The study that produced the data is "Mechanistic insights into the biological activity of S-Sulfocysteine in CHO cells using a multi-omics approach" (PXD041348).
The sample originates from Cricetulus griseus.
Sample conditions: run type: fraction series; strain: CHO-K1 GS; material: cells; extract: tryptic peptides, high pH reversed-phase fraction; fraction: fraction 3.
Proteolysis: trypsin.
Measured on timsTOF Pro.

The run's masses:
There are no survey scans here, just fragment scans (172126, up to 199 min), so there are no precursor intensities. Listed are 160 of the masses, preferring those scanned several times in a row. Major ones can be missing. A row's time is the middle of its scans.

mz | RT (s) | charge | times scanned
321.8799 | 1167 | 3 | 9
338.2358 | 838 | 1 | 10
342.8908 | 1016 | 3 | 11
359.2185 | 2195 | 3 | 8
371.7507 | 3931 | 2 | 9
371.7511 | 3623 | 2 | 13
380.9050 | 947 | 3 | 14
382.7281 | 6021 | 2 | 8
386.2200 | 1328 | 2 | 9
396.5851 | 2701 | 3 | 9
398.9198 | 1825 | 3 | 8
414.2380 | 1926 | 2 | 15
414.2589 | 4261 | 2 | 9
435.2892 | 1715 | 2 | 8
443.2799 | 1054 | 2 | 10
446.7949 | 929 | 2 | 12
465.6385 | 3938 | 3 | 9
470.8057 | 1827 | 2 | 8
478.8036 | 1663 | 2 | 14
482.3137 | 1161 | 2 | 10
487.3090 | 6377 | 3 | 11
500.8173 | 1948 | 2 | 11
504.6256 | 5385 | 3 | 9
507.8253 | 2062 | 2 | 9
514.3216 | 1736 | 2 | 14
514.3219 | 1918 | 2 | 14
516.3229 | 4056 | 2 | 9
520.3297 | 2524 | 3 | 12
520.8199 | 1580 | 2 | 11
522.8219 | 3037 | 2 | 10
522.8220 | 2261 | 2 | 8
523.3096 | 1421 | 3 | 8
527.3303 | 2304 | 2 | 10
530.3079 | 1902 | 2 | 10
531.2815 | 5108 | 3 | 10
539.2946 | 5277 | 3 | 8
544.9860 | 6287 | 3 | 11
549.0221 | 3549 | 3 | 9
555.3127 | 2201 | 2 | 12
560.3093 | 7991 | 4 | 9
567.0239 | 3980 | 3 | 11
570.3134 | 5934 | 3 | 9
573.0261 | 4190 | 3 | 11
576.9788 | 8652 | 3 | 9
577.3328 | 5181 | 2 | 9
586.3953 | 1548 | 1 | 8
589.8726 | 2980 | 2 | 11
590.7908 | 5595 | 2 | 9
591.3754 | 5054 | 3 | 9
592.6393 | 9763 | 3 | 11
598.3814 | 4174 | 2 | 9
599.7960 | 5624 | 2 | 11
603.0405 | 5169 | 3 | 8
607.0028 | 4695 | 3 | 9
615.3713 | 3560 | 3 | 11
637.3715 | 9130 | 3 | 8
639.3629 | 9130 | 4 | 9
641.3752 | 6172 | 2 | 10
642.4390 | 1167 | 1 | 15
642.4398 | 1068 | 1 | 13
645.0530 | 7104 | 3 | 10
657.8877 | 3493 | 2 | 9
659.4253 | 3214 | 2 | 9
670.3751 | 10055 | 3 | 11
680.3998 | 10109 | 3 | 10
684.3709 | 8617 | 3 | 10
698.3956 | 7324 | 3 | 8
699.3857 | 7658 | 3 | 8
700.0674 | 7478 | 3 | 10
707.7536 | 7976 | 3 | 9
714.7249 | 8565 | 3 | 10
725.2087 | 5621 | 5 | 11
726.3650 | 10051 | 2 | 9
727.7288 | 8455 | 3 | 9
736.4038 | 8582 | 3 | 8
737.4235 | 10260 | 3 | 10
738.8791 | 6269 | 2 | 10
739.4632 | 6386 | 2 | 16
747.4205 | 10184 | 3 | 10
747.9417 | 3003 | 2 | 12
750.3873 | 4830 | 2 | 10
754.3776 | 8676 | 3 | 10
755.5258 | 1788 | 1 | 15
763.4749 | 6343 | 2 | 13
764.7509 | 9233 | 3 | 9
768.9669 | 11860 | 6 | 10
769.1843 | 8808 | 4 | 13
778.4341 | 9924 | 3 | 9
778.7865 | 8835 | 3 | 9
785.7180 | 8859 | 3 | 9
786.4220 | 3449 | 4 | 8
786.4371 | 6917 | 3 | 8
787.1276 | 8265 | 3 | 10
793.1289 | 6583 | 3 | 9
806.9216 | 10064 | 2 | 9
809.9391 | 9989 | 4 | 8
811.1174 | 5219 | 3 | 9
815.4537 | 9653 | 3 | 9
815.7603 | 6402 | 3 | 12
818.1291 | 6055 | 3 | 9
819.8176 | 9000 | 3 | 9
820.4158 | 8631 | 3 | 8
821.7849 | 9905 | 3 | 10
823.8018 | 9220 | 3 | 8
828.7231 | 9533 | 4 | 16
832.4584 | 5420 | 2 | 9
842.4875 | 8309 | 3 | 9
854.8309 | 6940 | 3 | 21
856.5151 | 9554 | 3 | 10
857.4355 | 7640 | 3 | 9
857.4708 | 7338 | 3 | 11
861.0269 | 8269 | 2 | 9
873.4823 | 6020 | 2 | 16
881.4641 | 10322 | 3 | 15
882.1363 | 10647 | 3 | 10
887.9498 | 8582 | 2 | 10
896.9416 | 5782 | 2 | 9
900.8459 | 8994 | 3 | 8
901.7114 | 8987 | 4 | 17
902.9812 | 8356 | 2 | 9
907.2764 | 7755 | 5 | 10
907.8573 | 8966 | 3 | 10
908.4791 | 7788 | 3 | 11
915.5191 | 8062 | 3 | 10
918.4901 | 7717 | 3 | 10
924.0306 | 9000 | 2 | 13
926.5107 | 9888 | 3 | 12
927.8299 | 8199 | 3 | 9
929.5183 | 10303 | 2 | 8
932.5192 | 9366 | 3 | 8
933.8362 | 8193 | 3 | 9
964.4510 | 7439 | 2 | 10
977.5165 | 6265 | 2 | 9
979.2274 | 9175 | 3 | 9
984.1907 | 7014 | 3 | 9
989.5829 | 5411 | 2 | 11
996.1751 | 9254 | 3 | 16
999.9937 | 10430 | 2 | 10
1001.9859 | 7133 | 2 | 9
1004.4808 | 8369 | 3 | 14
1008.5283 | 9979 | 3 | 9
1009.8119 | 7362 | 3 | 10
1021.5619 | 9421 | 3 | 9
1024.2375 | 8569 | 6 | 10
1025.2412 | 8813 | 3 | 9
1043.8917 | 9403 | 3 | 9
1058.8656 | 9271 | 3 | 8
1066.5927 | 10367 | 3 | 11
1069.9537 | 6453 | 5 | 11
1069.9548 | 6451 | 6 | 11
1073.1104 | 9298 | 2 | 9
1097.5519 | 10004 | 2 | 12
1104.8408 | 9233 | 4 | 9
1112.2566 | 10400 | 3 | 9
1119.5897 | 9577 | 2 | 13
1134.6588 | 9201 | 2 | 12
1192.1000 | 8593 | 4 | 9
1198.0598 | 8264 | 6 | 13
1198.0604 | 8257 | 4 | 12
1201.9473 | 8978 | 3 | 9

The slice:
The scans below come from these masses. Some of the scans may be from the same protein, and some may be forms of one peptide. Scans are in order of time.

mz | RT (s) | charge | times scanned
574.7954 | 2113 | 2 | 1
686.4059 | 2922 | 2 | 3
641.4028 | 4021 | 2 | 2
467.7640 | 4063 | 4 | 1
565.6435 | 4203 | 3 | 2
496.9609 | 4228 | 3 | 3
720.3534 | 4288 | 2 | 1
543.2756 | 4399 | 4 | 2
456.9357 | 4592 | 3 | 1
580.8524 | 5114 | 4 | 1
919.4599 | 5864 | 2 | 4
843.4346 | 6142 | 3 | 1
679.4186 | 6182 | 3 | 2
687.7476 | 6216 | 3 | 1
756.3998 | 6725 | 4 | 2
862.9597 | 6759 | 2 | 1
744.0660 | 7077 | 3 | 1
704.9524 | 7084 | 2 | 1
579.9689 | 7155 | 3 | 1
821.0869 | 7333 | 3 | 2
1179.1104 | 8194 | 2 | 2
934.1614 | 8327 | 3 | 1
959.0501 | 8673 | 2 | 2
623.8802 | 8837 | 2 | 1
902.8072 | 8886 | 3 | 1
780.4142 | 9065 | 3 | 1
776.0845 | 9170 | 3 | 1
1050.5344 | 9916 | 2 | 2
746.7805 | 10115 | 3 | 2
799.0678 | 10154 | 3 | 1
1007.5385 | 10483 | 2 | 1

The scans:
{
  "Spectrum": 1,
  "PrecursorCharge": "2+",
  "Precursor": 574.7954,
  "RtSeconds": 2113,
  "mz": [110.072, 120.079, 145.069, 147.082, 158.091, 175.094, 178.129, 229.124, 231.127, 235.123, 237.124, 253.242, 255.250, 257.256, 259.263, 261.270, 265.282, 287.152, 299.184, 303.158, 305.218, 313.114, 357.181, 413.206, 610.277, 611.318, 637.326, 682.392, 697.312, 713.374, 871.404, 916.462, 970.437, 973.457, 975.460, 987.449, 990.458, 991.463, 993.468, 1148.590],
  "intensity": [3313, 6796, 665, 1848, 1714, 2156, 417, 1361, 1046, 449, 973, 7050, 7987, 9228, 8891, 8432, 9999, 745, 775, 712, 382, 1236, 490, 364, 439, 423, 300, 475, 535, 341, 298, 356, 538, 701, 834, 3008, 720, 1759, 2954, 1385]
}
Plausible peptides:
1. [TMTpro]-FSSSSSSR 0.90
Fragment ions: {"120.079": "imm. F", "158.091": "y1-17", "610.277": "y6", "697.312": "y7", "713.374": "b4", "1148.590": "parent"}

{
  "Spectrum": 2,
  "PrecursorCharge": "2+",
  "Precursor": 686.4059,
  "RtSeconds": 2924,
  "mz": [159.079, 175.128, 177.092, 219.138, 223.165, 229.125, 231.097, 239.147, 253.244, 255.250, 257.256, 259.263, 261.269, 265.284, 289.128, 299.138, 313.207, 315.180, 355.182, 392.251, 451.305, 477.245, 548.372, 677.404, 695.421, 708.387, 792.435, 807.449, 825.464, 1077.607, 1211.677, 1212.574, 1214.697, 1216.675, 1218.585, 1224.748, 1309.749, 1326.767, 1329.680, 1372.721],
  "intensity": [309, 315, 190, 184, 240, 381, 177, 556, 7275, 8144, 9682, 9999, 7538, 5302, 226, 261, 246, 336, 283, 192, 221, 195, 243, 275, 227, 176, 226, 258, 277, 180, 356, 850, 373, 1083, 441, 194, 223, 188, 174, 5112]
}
Plausible peptides:
1. [TMTpro]-SSGTAVGGK[TMTpro] 0.30
2. other 0.70
Fragment ions: {"392.251": "b1", "677.404": "parent-18^2+", "708.387": "b5", "807.449": "b6"}

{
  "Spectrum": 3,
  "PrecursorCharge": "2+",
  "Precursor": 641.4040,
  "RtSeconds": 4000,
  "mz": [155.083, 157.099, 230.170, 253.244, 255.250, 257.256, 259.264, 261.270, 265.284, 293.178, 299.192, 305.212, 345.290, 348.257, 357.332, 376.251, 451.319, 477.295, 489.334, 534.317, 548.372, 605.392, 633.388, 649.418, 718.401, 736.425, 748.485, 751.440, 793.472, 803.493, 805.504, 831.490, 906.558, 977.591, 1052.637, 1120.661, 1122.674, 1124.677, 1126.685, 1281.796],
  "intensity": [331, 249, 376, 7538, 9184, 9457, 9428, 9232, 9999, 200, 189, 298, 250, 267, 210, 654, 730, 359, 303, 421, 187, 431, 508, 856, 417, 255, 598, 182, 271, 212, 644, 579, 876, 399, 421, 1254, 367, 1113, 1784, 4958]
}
Plausible peptides:
1. [TMTpro]-ALGSPTK[TMTpro] 0.90
Fragment ions: {"305.212": "cleaved tag", "348.257": "a1", "376.251": "b1", "451.319": "y1", "489.334": "b2", "605.392": "a4", "633.388": "b4", "649.418": "y3", "793.472": "y5", "803.493": "a6", "831.490": "b6", "906.558": "y6", "1281.796": "parent"}

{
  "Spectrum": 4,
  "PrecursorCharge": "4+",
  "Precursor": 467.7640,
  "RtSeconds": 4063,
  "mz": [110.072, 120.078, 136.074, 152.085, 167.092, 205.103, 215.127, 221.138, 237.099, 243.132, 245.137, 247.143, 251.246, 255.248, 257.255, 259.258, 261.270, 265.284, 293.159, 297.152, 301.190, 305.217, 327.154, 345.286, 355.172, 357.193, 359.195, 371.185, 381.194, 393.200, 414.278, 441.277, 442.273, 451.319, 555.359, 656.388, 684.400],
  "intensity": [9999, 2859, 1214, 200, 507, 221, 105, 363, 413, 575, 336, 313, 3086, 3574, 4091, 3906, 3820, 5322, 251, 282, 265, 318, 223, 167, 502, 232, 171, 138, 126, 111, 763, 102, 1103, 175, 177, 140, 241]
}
Plausible peptides:
1. [TMTpro]-HLEFSHAQYK[TMTpro] 0.90
Fragment ions: {"110.072": "imm. H", "120.078": "imm. F", "136.074": "imm. Y", "305.217": "cleaved tag", "414.278": "a1", "442.273": "b1", "451.319": "y1", "555.359": "b2", "684.400": "b3"}

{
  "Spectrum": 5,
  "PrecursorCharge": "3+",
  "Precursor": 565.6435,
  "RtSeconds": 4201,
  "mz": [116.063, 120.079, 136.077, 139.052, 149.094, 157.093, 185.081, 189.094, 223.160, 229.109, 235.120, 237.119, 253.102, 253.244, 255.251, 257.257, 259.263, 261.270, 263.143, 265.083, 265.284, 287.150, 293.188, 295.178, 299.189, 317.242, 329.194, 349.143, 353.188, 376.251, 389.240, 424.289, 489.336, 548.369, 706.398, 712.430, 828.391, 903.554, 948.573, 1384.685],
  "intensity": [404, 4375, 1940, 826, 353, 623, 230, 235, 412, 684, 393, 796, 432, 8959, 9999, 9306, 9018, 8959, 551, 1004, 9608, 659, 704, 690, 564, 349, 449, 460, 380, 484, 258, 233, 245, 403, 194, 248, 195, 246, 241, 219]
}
Plausible peptides:
1. [TMTpro]-FC[Carbamidomethyl]SEYRPK[TMTpro] 0.90
Fragment ions: {"120.079": "imm. F", "136.077": "imm. Y", "424.289": "a1", "548.369": "y2", "828.391": "b4"}

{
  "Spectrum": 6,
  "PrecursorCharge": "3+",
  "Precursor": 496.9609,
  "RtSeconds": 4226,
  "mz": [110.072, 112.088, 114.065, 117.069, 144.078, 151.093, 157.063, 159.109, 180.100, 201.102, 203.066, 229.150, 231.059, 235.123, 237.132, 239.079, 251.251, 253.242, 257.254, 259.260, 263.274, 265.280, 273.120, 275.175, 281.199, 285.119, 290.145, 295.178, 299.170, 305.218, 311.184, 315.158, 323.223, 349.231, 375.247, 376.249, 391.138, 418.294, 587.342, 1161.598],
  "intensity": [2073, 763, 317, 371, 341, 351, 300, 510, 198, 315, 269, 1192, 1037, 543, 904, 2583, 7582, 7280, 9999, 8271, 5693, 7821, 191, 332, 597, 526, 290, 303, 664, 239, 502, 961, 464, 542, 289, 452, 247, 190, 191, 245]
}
Plausible peptides: unknown

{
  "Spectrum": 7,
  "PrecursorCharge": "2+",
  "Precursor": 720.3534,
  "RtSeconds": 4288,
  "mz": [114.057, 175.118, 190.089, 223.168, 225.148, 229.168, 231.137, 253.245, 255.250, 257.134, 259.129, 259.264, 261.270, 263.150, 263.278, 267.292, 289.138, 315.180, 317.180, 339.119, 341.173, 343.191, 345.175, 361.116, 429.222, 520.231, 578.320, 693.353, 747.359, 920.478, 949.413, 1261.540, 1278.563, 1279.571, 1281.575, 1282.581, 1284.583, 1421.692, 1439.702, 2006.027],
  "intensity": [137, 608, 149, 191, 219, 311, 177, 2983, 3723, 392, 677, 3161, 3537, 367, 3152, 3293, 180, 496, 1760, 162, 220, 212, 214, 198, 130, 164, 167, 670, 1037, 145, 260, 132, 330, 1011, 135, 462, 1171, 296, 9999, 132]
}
Plausible peptides:
1. [TMTpro]-WSDINQC[Carbamidomethyl]GR 0.75
2. other 0.25
Fragment ions: {"175.118": "y1", "520.231": "y4", "578.320": "b2", "693.353": "b3", "747.359": "y6", "920.478": "b5", "949.413": "y8", "1439.702": "parent"}

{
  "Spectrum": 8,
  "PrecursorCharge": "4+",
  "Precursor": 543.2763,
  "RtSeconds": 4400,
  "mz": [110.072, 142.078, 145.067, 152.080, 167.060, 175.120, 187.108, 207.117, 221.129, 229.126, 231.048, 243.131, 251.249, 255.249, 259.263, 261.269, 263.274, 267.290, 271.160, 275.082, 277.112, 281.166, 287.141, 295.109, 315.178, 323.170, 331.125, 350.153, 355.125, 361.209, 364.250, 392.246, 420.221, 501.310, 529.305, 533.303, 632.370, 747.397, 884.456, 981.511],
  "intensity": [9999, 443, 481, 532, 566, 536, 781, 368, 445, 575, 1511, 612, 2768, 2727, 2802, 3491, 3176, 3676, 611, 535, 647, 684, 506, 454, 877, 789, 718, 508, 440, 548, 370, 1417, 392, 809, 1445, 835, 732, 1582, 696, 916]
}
Plausible peptides:
1. [TMTpro]-SHLLNC[Carbamidomethyl]C[Carbamidomethyl]PHDVLSGTR 0.99
Fragment ions: {"110.072": "imm. H", "175.120": "y1", "315.178": "y3-18", "364.250": "a1", "392.246": "b1", "420.221": "y4", "501.310": "a2", "529.305": "b2", "533.303": "y5", "632.370": "y6", "747.397": "y7", "884.456": "y8", "981.511": "y9"}

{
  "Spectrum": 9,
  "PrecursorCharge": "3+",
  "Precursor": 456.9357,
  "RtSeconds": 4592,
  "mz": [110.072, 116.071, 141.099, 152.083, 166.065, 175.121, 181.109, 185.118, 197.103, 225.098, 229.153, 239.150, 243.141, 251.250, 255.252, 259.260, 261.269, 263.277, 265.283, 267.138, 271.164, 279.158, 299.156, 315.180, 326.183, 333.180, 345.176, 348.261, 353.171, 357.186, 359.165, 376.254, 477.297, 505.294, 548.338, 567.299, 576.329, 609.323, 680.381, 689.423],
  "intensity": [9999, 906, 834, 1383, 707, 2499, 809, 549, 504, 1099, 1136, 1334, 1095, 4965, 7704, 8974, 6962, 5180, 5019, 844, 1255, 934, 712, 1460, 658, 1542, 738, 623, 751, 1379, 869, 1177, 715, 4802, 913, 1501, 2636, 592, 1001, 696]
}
Plausible peptides:
1. [TMTpro]-AEALLSHAPR 0.99
Fragment ions: {"110.072": "imm. H", "175.121": "y1", "326.183": "y3-17", "348.261": "a1", "376.254": "b1", "477.297": "a2", "505.294": "b2", "548.338": "a3", "567.299": "y5", "576.329": "b3", "680.381": "y6", "689.423": "b4"}

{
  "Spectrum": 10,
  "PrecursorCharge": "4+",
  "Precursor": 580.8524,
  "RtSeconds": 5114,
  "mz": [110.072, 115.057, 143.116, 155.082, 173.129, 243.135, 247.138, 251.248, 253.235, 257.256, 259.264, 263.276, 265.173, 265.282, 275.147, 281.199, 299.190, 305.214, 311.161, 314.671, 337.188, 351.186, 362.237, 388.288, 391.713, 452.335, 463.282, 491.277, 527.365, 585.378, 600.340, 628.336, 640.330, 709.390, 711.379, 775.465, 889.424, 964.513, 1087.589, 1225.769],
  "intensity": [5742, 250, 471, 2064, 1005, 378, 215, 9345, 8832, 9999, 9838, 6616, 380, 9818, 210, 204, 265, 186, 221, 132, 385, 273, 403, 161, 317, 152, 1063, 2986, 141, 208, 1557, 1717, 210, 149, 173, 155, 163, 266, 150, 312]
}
Plausible peptides:
1. [TMTpro]-GEHPGLSIGDVAK[TMTpro]K[TMTpro] 0.70
2. [TMTpro]-GEHPGLSLGDVAK[TMTpro]K[TMTpro] 0.20
These differ only by I and L, which have the same mass.
Fragment ions for the first candidate: {"110.072": "imm. H", "305.214": "cleaved tag", "314.671": "b3^2+", "362.237": "b1", "391.713": "b5^2+", "463.282": "a2", "491.277": "b2", "527.365": "y4^2+", "600.340": "a3", "628.336": "b3", "964.513": "b7-18", "1225.769": "y6"}

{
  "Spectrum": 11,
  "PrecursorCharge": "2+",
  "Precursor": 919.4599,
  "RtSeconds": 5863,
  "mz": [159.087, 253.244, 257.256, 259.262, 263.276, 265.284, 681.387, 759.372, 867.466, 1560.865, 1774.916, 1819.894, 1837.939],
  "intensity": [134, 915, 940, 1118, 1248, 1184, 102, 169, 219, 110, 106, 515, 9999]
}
Plausible peptides:
1. [TMTpro]-TFQWPDNQDVQR 0.90
Fragment ions: {"681.387": "b3", "759.372": "y6", "867.466": "b4"}

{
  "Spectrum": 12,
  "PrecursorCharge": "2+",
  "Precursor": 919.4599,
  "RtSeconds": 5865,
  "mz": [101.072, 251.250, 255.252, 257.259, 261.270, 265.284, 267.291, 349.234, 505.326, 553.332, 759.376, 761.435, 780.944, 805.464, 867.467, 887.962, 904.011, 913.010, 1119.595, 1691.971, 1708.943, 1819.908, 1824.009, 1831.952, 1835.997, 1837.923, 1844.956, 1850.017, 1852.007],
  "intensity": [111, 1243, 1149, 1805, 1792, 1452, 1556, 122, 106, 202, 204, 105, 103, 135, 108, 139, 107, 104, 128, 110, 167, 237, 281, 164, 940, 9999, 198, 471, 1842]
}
Plausible peptides:
1. [TMTpro]-TFQWPDNQDVQR 0.90
Fragment ions: {"101.072": "imm. Q", "553.332": "b2", "759.376": "y6", "867.467": "b4", "1837.923": "parent"}

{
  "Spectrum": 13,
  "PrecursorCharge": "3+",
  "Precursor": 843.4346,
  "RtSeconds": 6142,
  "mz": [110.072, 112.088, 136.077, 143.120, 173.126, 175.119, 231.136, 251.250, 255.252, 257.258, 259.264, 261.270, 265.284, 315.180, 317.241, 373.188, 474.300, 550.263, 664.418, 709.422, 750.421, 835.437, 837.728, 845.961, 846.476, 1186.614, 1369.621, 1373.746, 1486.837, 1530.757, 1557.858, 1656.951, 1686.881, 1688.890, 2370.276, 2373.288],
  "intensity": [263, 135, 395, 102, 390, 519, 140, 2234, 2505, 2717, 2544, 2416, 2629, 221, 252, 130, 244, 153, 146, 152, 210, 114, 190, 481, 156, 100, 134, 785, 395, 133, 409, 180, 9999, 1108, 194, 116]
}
Plausible peptides:
1. [TMTpro]-QYLDDC[Carbamidomethyl]GNVINMHNVK[TMTpro] 0.60
2. other 0.40
Fragment ions: {"110.072": "imm. H", "136.077": "imm. Y", "664.418": "y3", "709.422": "b3", "1369.621": "b9"}

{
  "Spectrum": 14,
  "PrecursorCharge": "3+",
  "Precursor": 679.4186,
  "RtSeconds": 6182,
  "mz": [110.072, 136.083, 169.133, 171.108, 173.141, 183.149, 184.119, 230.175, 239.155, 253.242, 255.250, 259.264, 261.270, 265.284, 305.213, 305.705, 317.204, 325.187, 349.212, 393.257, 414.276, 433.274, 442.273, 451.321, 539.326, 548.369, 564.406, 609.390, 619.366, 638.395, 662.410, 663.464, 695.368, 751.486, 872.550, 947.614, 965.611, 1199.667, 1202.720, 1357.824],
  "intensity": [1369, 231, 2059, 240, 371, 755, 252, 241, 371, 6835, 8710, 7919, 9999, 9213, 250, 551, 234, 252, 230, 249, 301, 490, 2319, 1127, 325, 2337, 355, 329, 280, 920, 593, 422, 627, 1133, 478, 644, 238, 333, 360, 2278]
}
Plausible peptides:
1. [TMTpro]-HIT[Dehydrated]LDK[TMTpro]TWK[TMTpro] 0.20
2. [TMTpro]-HITLDK[TMTpro]T[Dehydrated]WK[TMTpro] 0.10
3. [TMTpro]-HITLD[Dehydrated]K[TMTpro]TWK[TMTpro] 0.05
4. other 0.65
Too few site-determining ions to place the modification firmly.
Fragment ions for the first candidate: {"110.072": "imm. H", "305.213": "cleaved tag", "414.276": "a1", "442.273": "b1", "451.321": "y1", "638.395": "b3", "751.486": "b4"}

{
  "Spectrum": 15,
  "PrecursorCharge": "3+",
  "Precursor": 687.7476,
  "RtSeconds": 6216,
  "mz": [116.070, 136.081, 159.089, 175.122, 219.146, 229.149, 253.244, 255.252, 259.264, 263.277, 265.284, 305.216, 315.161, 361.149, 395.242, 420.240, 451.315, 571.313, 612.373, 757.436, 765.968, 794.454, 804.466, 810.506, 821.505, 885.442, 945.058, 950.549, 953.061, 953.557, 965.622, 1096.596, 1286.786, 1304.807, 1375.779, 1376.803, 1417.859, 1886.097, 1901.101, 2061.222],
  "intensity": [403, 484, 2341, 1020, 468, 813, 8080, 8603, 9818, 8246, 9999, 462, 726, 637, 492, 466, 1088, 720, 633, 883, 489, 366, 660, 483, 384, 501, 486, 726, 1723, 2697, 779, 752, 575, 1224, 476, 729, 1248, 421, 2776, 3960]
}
Plausible peptides:
1. [TMTpro]-DLK[TMTpro]PQNLLINER 0.90
Fragment ions: {"175.122": "y1", "305.216": "cleaved tag", "420.240": "b1", "765.968": "b8^2+", "821.505": "y11^2+", "965.622": "b3", "1096.596": "y9", "1286.786": "b6-18", "1304.807": "b6", "1417.859": "b7", "2061.222": "parent"}

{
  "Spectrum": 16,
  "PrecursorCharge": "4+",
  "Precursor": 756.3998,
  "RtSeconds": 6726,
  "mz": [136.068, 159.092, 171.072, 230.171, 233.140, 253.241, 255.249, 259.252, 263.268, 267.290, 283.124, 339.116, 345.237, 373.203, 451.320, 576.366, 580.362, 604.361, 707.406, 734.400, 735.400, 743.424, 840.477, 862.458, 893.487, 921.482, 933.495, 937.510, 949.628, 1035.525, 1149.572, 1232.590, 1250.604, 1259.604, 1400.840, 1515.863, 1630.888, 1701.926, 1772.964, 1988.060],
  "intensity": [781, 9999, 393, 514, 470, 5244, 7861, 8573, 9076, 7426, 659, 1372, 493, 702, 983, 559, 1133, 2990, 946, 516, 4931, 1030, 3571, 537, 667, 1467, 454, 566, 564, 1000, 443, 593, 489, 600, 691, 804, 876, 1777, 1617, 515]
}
Plausible peptides:
1. [TMTpro]-LGEMWNNTAADDK[TMTpro]QPYEK[TMTpro] 0.99
Fragment ions: {"159.092": "imm. W", "451.320": "y1", "576.366": "a3", "580.362": "y2", "604.361": "b3", "707.406": "a4", "734.400": "ADDK[TMTpro] internal", "735.400": "b4", "743.424": "y3", "840.477": "y4", "893.487": "a5", "921.482": "b5", "937.510": "y11^2+", "1035.525": "b6", "1149.572": "b7", "1250.604": "b8", "1400.840": "y6", "1515.863": "y7", "1630.888": "y8", "1701.926": "y9", "1772.964": "y10", "1988.060": "y12"}

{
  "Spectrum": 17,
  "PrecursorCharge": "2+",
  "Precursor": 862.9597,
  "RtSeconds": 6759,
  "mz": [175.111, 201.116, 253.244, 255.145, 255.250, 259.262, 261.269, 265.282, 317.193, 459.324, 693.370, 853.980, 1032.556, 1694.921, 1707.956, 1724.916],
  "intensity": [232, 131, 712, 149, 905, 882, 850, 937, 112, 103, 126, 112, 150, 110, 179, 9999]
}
Plausible peptides:
1. [TMTpro]-SSVDLSSLC[Carbamidomethyl]ISPR 0.60
2. other 0.40
Fragment ions: {"255.145": "y2-17", "693.370": "b4", "1032.556": "y9", "1724.916": "parent"}

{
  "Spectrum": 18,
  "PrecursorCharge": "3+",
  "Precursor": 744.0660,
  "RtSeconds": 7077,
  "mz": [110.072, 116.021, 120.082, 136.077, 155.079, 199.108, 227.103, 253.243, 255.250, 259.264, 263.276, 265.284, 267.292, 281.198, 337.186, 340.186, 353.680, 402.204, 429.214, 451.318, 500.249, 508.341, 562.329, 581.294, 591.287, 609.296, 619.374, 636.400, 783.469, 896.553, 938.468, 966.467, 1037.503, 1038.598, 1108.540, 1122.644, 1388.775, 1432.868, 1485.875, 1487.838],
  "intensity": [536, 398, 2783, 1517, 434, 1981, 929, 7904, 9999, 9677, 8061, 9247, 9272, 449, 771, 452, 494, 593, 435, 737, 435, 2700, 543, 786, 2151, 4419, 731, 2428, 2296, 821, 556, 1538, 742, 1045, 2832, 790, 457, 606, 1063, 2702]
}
Plausible peptides:
1. [TMTpro]-C[Carbamidomethyl]GSPPYAAPELFQGK[TMTpro] 0.99
Fragment ions: {"120.082": "imm. F", "136.077": "imm. Y", "340.186": "PEL internal", "429.214": "PPYA internal", "451.318": "y1", "500.249": "PPYAA internal", "508.341": "y2", "591.287": "b3-18", "609.296": "b3", "619.374": "y3-17", "636.400": "y3", "783.469": "y4", "896.553": "y5", "938.468": "a6", "966.467": "b6", "1037.503": "b7", "1108.540": "b8", "1122.644": "y7"}

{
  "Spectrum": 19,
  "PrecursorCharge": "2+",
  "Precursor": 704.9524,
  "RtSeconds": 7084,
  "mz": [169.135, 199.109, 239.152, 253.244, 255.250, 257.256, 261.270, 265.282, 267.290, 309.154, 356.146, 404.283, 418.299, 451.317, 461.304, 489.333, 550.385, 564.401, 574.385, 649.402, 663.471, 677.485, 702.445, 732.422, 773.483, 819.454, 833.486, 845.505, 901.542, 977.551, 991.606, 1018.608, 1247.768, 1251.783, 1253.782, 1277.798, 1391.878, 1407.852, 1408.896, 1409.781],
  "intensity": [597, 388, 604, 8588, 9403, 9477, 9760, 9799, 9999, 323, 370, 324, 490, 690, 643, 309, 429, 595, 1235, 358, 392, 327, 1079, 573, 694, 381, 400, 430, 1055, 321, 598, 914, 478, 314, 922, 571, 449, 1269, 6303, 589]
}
Plausible peptides:
1. [TMTpro]-IANELK[TMTpro]L 0.85
2. other 0.15
Fragment ions: {"418.299": "b1", "489.333": "b2", "564.401": "y2", "677.485": "y3", "732.422": "b4", "845.505": "b5", "991.606": "y6", "1277.798": "b6", "1408.896": "parent"}

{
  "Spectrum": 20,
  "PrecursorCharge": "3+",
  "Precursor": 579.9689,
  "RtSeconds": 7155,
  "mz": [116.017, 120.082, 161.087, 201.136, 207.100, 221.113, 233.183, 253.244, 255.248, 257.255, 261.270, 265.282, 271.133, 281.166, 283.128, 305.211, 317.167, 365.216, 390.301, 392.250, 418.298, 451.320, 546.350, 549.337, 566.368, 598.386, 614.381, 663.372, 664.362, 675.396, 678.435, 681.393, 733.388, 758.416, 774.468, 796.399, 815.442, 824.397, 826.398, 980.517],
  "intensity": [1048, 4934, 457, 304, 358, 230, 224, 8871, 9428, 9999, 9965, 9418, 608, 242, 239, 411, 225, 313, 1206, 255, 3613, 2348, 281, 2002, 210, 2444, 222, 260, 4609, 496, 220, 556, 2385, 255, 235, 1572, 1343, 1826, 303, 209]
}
Plausible peptides:
1. [TMTpro]-IMDC[Carbamidomethyl]VGC[Carbamidomethyl]FK[TMTpro] 0.99
Fragment ions: {"120.082": "imm. F", "305.211": "cleaved tag", "390.301": "a1", "418.298": "b1", "451.320": "y1", "549.337": "b2", "598.386": "y2", "664.362": "b3", "758.416": "y3", "796.399": "a4", "815.442": "y4", "824.397": "b4"}

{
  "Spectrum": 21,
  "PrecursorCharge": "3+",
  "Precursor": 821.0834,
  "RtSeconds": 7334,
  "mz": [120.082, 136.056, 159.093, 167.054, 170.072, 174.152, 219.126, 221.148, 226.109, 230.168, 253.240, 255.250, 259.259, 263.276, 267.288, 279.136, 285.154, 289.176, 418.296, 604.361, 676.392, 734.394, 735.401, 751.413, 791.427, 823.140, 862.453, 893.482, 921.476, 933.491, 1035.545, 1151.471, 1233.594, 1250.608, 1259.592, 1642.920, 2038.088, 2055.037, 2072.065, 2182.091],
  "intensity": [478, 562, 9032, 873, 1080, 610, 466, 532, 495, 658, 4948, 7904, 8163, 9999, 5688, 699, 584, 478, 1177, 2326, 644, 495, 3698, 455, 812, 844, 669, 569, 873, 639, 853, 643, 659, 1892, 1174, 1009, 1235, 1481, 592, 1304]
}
Relative to scan 16, the neutral mass is about 561.34 Da lighter. Shared peaks include scan 16's b3, b4, b5 and b8. Moved by the same mass: scan 16's y4 to 279.136 (y2 here).
Plausible peptides:
1. [TMTpro]-LGEMWNNTAADDK[TMTpro]QPY 0.99
Fragment ions: {"159.093": "imm. W", "279.136": "y2", "418.296": "b1", "604.361": "b3", "676.392": "DK[TMTpro]Q internal", "734.394": "ADDK[TMTpro] internal", "735.401": "b4", "893.482": "a5", "921.476": "b5", "1233.594": "b8-17", "1250.608": "b8", "2055.037": "b13"}

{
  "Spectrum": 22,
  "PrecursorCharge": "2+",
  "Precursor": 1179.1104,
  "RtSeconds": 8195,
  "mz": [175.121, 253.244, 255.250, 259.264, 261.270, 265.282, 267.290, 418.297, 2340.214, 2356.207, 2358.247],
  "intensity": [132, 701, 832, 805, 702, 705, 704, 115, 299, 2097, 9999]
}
Plausible peptides:
1. [TMTpro]-LIANMPESGPSYEFQLTR 0.60
2. other 0.40
Fragment ions: {"175.121": "y1", "418.297": "b1"}

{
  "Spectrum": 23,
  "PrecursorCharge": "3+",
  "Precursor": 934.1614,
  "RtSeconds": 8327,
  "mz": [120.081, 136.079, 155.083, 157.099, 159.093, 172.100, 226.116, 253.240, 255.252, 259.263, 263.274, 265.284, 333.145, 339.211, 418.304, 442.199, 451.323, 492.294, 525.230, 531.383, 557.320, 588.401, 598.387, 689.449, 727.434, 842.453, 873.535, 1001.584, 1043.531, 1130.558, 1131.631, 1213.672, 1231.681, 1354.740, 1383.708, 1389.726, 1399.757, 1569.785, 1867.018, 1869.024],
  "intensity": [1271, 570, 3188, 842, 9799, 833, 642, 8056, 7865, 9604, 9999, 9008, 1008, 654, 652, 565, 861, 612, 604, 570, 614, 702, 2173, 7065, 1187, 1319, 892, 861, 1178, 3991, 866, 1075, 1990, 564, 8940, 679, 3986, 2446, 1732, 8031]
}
Plausible peptides:
1. [TMTpro]-LLGTPSQETWPGVSSNDEFK[TMTpro] 0.99
Fragment ions: {"120.081": "imm. F", "155.083": "PG internal", "159.093": "imm. W", "418.304": "b1", "451.323": "y1", "531.383": "b2", "588.401": "b3", "598.387": "y2", "689.449": "b4", "727.434": "y3", "842.453": "y4", "873.535": "b6", "1001.584": "b7", "1043.531": "y6", "1130.558": "y7", "1213.672": "b9-18", "1231.681": "b9", "1383.708": "y10", "1399.757": "b10-18", "1569.785": "y11"}

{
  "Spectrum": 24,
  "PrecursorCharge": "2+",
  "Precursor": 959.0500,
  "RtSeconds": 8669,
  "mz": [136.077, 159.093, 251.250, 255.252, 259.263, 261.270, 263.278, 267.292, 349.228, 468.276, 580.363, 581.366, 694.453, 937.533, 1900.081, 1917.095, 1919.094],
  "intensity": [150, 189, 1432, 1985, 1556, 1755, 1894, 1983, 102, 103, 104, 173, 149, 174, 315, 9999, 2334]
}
Plausible peptides:
1. [TMTpro]-YLLQDTWLEK[TMTpro] 0.90
Fragment ions: {"136.077": "imm. Y", "159.093": "imm. W", "468.276": "b1", "580.363": "y2", "581.366": "b2", "694.453": "b3", "937.533": "b5", "1917.095": "parent"}

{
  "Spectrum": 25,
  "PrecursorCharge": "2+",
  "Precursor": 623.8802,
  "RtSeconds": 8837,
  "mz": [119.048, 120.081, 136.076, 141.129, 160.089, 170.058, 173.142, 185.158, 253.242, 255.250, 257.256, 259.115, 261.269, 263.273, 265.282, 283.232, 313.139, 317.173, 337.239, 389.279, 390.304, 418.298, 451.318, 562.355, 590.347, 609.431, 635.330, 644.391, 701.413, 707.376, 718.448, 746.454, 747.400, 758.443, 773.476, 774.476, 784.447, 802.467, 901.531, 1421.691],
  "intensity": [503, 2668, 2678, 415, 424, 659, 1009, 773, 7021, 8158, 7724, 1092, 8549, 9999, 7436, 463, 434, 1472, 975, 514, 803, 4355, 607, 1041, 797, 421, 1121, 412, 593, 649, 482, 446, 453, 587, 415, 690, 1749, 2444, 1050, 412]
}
Plausible peptides:
1. [TMTpro]-IPEGTVLTL 0.75
2. other 0.25
Fragment ions: {"390.304": "a1", "418.298": "b1", "644.391": "b3", "701.413": "b4", "784.447": "b5-18", "802.467": "b5", "901.531": "b6"}

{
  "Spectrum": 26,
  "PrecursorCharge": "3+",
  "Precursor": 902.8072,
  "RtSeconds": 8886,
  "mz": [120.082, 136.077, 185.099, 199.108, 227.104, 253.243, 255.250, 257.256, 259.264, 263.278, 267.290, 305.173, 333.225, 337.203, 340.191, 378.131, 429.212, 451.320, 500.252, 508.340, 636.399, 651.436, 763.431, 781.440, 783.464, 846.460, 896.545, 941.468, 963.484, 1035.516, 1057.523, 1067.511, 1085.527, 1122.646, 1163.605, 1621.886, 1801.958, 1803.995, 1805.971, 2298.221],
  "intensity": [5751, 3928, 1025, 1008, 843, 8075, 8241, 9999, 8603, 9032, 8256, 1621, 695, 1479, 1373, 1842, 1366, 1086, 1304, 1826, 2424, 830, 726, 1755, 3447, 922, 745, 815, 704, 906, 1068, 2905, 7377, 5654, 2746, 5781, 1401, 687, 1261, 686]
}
Against scan 18, this peptide measures about 476.22 Da heavier. The peaks in common include that scan's y1, y2, y3, y4, y5 and y7. Shifted by that mass: scan 18's b3 to 1085.527 (b7 here).
Plausible peptides:
1. [TMTpro]-LDTFC[Carbamidomethyl]GSPPYAAPELFQGK[TMTpro] 0.99
Fragment ions: {"120.082": "imm. F", "136.077": "imm. Y", "429.212": "PPYA internal", "451.320": "y1", "500.252": "PPYAA internal", "508.340": "y2", "636.399": "y3", "763.431": "b4-18", "781.440": "b4", "783.464": "y4", "896.545": "y5", "941.468": "b5", "963.484": "y15^2+", "1057.523": "a7", "1067.511": "b7-18", "1085.527": "b7", "1122.646": "y7", "1621.886": "y12"}

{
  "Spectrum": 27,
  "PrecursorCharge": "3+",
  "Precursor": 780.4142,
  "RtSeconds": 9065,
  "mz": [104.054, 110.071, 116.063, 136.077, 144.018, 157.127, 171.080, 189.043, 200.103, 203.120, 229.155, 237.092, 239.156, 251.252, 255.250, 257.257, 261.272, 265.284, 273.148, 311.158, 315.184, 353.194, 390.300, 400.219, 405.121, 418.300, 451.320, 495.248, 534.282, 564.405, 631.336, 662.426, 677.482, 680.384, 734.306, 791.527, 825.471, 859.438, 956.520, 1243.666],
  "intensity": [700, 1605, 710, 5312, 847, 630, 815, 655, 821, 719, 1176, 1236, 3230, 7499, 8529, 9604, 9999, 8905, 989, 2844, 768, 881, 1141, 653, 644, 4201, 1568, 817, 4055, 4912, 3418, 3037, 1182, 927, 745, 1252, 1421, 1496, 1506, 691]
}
Plausible peptides:
1. [TMTpro]-IPFYMSTDC[Carbamidomethyl]ENLLK[TMTpro] 0.99
Fragment ions: {"104.054": "imm. M", "136.077": "imm. Y", "390.300": "a1", "418.300": "b1", "451.320": "y1", "564.405": "y2", "662.426": "b3", "677.482": "y3", "791.527": "y4", "825.471": "b4", "956.520": "b5"}

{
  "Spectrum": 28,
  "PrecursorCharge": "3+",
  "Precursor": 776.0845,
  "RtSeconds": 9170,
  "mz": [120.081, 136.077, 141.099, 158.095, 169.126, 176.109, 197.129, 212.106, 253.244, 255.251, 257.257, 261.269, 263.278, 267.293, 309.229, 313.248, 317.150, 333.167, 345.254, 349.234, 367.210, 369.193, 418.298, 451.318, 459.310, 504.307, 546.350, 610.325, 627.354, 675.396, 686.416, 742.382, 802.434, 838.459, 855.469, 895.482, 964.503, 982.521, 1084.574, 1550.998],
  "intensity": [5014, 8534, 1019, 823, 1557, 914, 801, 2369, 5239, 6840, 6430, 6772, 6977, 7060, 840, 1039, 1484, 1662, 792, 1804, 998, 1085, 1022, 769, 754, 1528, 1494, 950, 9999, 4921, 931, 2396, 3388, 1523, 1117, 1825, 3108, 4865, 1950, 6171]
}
Plausible peptides:
1. [TMTpro]-LQEYGSIFTGALDPNLQR 0.99
Fragment ions: {"120.081": "imm. F", "136.077": "imm. Y", "158.095": "y1-17", "418.298": "b1", "546.350": "b2", "610.325": "y5-17", "627.354": "y5", "675.396": "b3", "742.382": "y6", "838.459": "b4", "855.469": "y7", "895.482": "b5", "964.503": "b6-18", "982.521": "b6", "1084.574": "y10"}

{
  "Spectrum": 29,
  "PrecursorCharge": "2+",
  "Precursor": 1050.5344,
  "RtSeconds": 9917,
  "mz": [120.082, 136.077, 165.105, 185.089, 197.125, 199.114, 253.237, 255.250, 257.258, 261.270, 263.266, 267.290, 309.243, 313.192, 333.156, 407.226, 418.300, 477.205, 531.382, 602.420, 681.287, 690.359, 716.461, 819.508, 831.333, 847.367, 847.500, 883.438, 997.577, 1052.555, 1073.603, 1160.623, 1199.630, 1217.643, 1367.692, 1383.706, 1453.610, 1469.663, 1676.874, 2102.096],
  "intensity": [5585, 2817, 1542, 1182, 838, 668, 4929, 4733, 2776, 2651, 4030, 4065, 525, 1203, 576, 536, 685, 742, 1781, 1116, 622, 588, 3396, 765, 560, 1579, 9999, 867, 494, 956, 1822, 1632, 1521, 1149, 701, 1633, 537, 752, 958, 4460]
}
Plausible peptides:
1. [TMTpro]-LIANMPESGPSYEFQL 0.99
Fragment ions: {"120.082": "imm. F", "136.077": "imm. Y", "407.226": "y3", "418.300": "b1", "531.382": "b2", "602.420": "b3", "716.461": "b4", "819.508": "a5", "847.500": "b5", "1073.603": "b7", "1160.623": "b8", "1199.630": "b9-18", "1217.643": "b9", "1383.706": "b11-18"}

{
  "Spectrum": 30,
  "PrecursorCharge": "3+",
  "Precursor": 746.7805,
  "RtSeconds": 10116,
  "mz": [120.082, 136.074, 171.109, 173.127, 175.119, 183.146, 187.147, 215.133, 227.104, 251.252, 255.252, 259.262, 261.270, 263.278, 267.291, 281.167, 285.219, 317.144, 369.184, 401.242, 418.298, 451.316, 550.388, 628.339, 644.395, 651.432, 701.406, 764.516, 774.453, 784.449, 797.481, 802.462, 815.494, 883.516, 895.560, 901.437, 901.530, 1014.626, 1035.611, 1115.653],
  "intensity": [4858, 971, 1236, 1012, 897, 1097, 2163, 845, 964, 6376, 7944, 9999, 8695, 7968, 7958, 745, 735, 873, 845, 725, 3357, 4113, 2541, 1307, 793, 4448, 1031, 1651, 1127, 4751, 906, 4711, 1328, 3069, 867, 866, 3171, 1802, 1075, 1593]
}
Plausible peptides:
1. [TMTpro]-IPEGTVLTLDMLTVK[TMTpro] 0.99
Fragment ions: {"418.298": "b1", "451.316": "y1", "550.388": "y2", "644.395": "b3", "651.432": "y3", "701.406": "b4", "764.516": "y4", "784.449": "b5-18", "802.462": "b5", "883.516": "b6-18", "895.560": "y5", "901.530": "b6", "1014.626": "b7", "1115.653": "b8"}

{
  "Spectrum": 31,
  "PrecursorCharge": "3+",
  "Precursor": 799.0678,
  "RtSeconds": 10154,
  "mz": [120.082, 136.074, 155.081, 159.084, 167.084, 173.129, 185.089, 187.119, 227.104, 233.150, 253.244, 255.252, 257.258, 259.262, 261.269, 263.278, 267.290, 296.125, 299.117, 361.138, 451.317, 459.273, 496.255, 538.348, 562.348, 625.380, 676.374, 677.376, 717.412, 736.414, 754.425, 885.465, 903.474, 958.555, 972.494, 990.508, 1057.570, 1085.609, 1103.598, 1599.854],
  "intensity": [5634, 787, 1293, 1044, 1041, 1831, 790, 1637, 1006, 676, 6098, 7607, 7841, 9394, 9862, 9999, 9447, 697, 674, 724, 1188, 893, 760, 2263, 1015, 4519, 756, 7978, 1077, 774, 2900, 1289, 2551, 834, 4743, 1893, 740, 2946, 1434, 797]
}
Plausible peptides:
1. [TMTpro]-GSLDPESIFEMMESSK[TMTpro] 0.99
Fragment ions: {"120.082": "imm. F", "451.317": "y1", "538.348": "y2", "562.348": "b3", "625.380": "y3", "677.376": "b4", "736.414": "y4-18", "754.425": "y4", "885.465": "y5", "903.474": "b6", "972.494": "b7-18", "990.508": "b7", "1103.598": "b8"}

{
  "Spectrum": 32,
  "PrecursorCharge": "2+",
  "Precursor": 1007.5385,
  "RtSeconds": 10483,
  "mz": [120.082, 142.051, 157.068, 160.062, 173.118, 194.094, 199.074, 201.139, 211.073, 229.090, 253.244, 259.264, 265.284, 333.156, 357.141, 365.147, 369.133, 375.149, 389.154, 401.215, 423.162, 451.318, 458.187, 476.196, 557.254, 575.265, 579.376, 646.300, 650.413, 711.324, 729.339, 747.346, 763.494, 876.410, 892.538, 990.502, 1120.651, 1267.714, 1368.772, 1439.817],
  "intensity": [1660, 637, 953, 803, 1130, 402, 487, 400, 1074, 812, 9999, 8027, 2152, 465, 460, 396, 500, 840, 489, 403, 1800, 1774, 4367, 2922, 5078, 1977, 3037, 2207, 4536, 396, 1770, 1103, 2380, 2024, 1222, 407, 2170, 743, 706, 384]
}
Plausible peptides: none found

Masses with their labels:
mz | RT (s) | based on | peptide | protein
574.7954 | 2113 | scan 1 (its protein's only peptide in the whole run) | [TMTpro]-FSSSSSSR | Arl9 (rests on one peptide)
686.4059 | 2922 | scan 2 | [TMTpro]-SSGTAVGGK[TMTpro] (only a guess) | Mark3, if the peptide is right
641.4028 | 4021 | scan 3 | [TMTpro]-ALGSPTK[TMTpro] | Nans
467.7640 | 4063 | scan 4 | [TMTpro]-HLEFSHAQYK[TMTpro] | Nans
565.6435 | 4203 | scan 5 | [TMTpro]-FC[Carbamidomethyl]SEYRPK[TMTpro] | HMGB1
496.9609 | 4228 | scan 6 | no label | -
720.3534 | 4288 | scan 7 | [TMTpro]-WSDINQC[Carbamidomethyl]GR (uncertain) | Ero1a, if the peptide is right
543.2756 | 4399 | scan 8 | [TMTpro]-SHLLNC[Carbamidomethyl]C[Carbamidomethyl]PHDVLSGTR | Luc7-like protein (A0A9J7F416)
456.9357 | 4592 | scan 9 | [TMTpro]-AEALLSHAPR | Cyclin-dependent kinase 16 (A0A061HYE8)
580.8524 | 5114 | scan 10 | [TMTpro]-GEHPGLSIGDVAK[TMTpro]K[TMTpro] (I or L uncertain) | HMGB1
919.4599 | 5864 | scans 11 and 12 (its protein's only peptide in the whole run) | [TMTpro]-TFQWPDNQDVQR | Dol-P-Glc:Glc(2)Man(9)GlcNAc(2)-PP-Dol alpha-1,2-glucosyltransferase (A0A061IC41) (rests on one peptide)
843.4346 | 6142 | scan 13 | [TMTpro]-QYLDDC[Carbamidomethyl]GNVINMHNVK[TMTpro] (uncertain) | Cyclin-dependent kinase 16 (A0A061HYE8), if the peptide is right
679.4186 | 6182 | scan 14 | [TMTpro]-HIT[Dehydrated]LDK[TMTpro]TWK[TMTpro] (only a guess) | Nans, if the peptide is right
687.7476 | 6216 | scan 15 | [TMTpro]-DLK[TMTpro]PQNLLINER | Cyclin-dependent kinase 16 (A0A061HYE8)
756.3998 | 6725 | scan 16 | [TMTpro]-LGEMWNNTAADDK[TMTpro]QPYEK[TMTpro] | HMGB1
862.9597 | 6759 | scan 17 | [TMTpro]-SSVDLSSLC[Carbamidomethyl]ISPR (uncertain) | Exosome component 7 (A0A061I7R7), if the peptide is right
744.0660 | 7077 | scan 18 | [TMTpro]-C[Carbamidomethyl]GSPPYAAPELFQGK[TMTpro] | Mark3
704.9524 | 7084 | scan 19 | [TMTpro]-IANELK[TMTpro]L | Mark3
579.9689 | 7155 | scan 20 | [TMTpro]-IMDC[Carbamidomethyl]VGC[Carbamidomethyl]FK[TMTpro] | Ero1a
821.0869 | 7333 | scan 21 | [TMTpro]-LGEMWNNTAADDK[TMTpro]QPY | HMGB1
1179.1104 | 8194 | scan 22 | [TMTpro]-LIANMPESGPSYEFQLTR (uncertain) | Ero1a, if the peptide is right
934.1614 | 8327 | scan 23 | [TMTpro]-LLGTPSQETWPGVSSNDEFK[TMTpro] | a variant or close relative of Cyclin-dependent kinase 16 (A0A061HYE8)
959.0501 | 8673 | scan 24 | [TMTpro]-YLLQDTWLEK[TMTpro] | Ero1a
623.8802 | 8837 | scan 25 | [TMTpro]-IPEGTVLTL (uncertain) | Nans, if the peptide is right
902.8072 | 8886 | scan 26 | [TMTpro]-LDTFC[Carbamidomethyl]GSPPYAAPELFQGK[TMTpro] | Mark3
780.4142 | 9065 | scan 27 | [TMTpro]-IPFYMSTDC[Carbamidomethyl]ENLLK[TMTpro] | Mark3
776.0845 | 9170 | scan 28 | [TMTpro]-LQEYGSIFTGALDPNLQR | Putative WAS protein family-like protein (A0A061IDF0)
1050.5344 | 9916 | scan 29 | [TMTpro]-LIANMPESGPSYEFQL | Ero1a
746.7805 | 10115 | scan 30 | [TMTpro]-IPEGTVLTLDMLTVK[TMTpro] | Nans
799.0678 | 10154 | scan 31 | [TMTpro]-GSLDPESIFEMMESSK[TMTpro] | Exosome component 7 (A0A061I7R7)
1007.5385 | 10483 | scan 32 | no label | -

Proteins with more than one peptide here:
- Scans 3, 4 and 30: 3 peptides of N-acetylneuraminate-9-phosphate synthase (Nans, A0A8C2N8U5). These scans cover residues 87-96, 272-278 and 301-315 of its 359 residues. Scans 14 and 25 may belong here too.
- Scans 5, 10, 16 and 21: 4 peptides of High mobility group protein B1 (HMGB1, P07156). These scans cover residues 70-77 and 80-111 of its 180 residues.
- Scans 9, 15 and 23: 3 peptides of Cyclin-dependent kinase 16 (H671_xg19988, A0A061HYE8) or of its close relatives. Scan 13 may belong here too.
- Scans 18, 19, 26 and 27: 4 peptides of MAP/microtubule affinity-regulating kinase 3 (Mark3, A0A9J7JRJ8). These scans cover residues 338-356, 401-414 and 890-896 of its 896 residues. Scan 2 may belong here too.
- Scans 20, 24 and 29: 3 peptides of ERO1-like protein alpha (Ero1a, A0A8C2LW91). These scans cover residues 265-274, 387-395 and 419-434 of its 467 residues. Scans 7 and 22 may belong here too.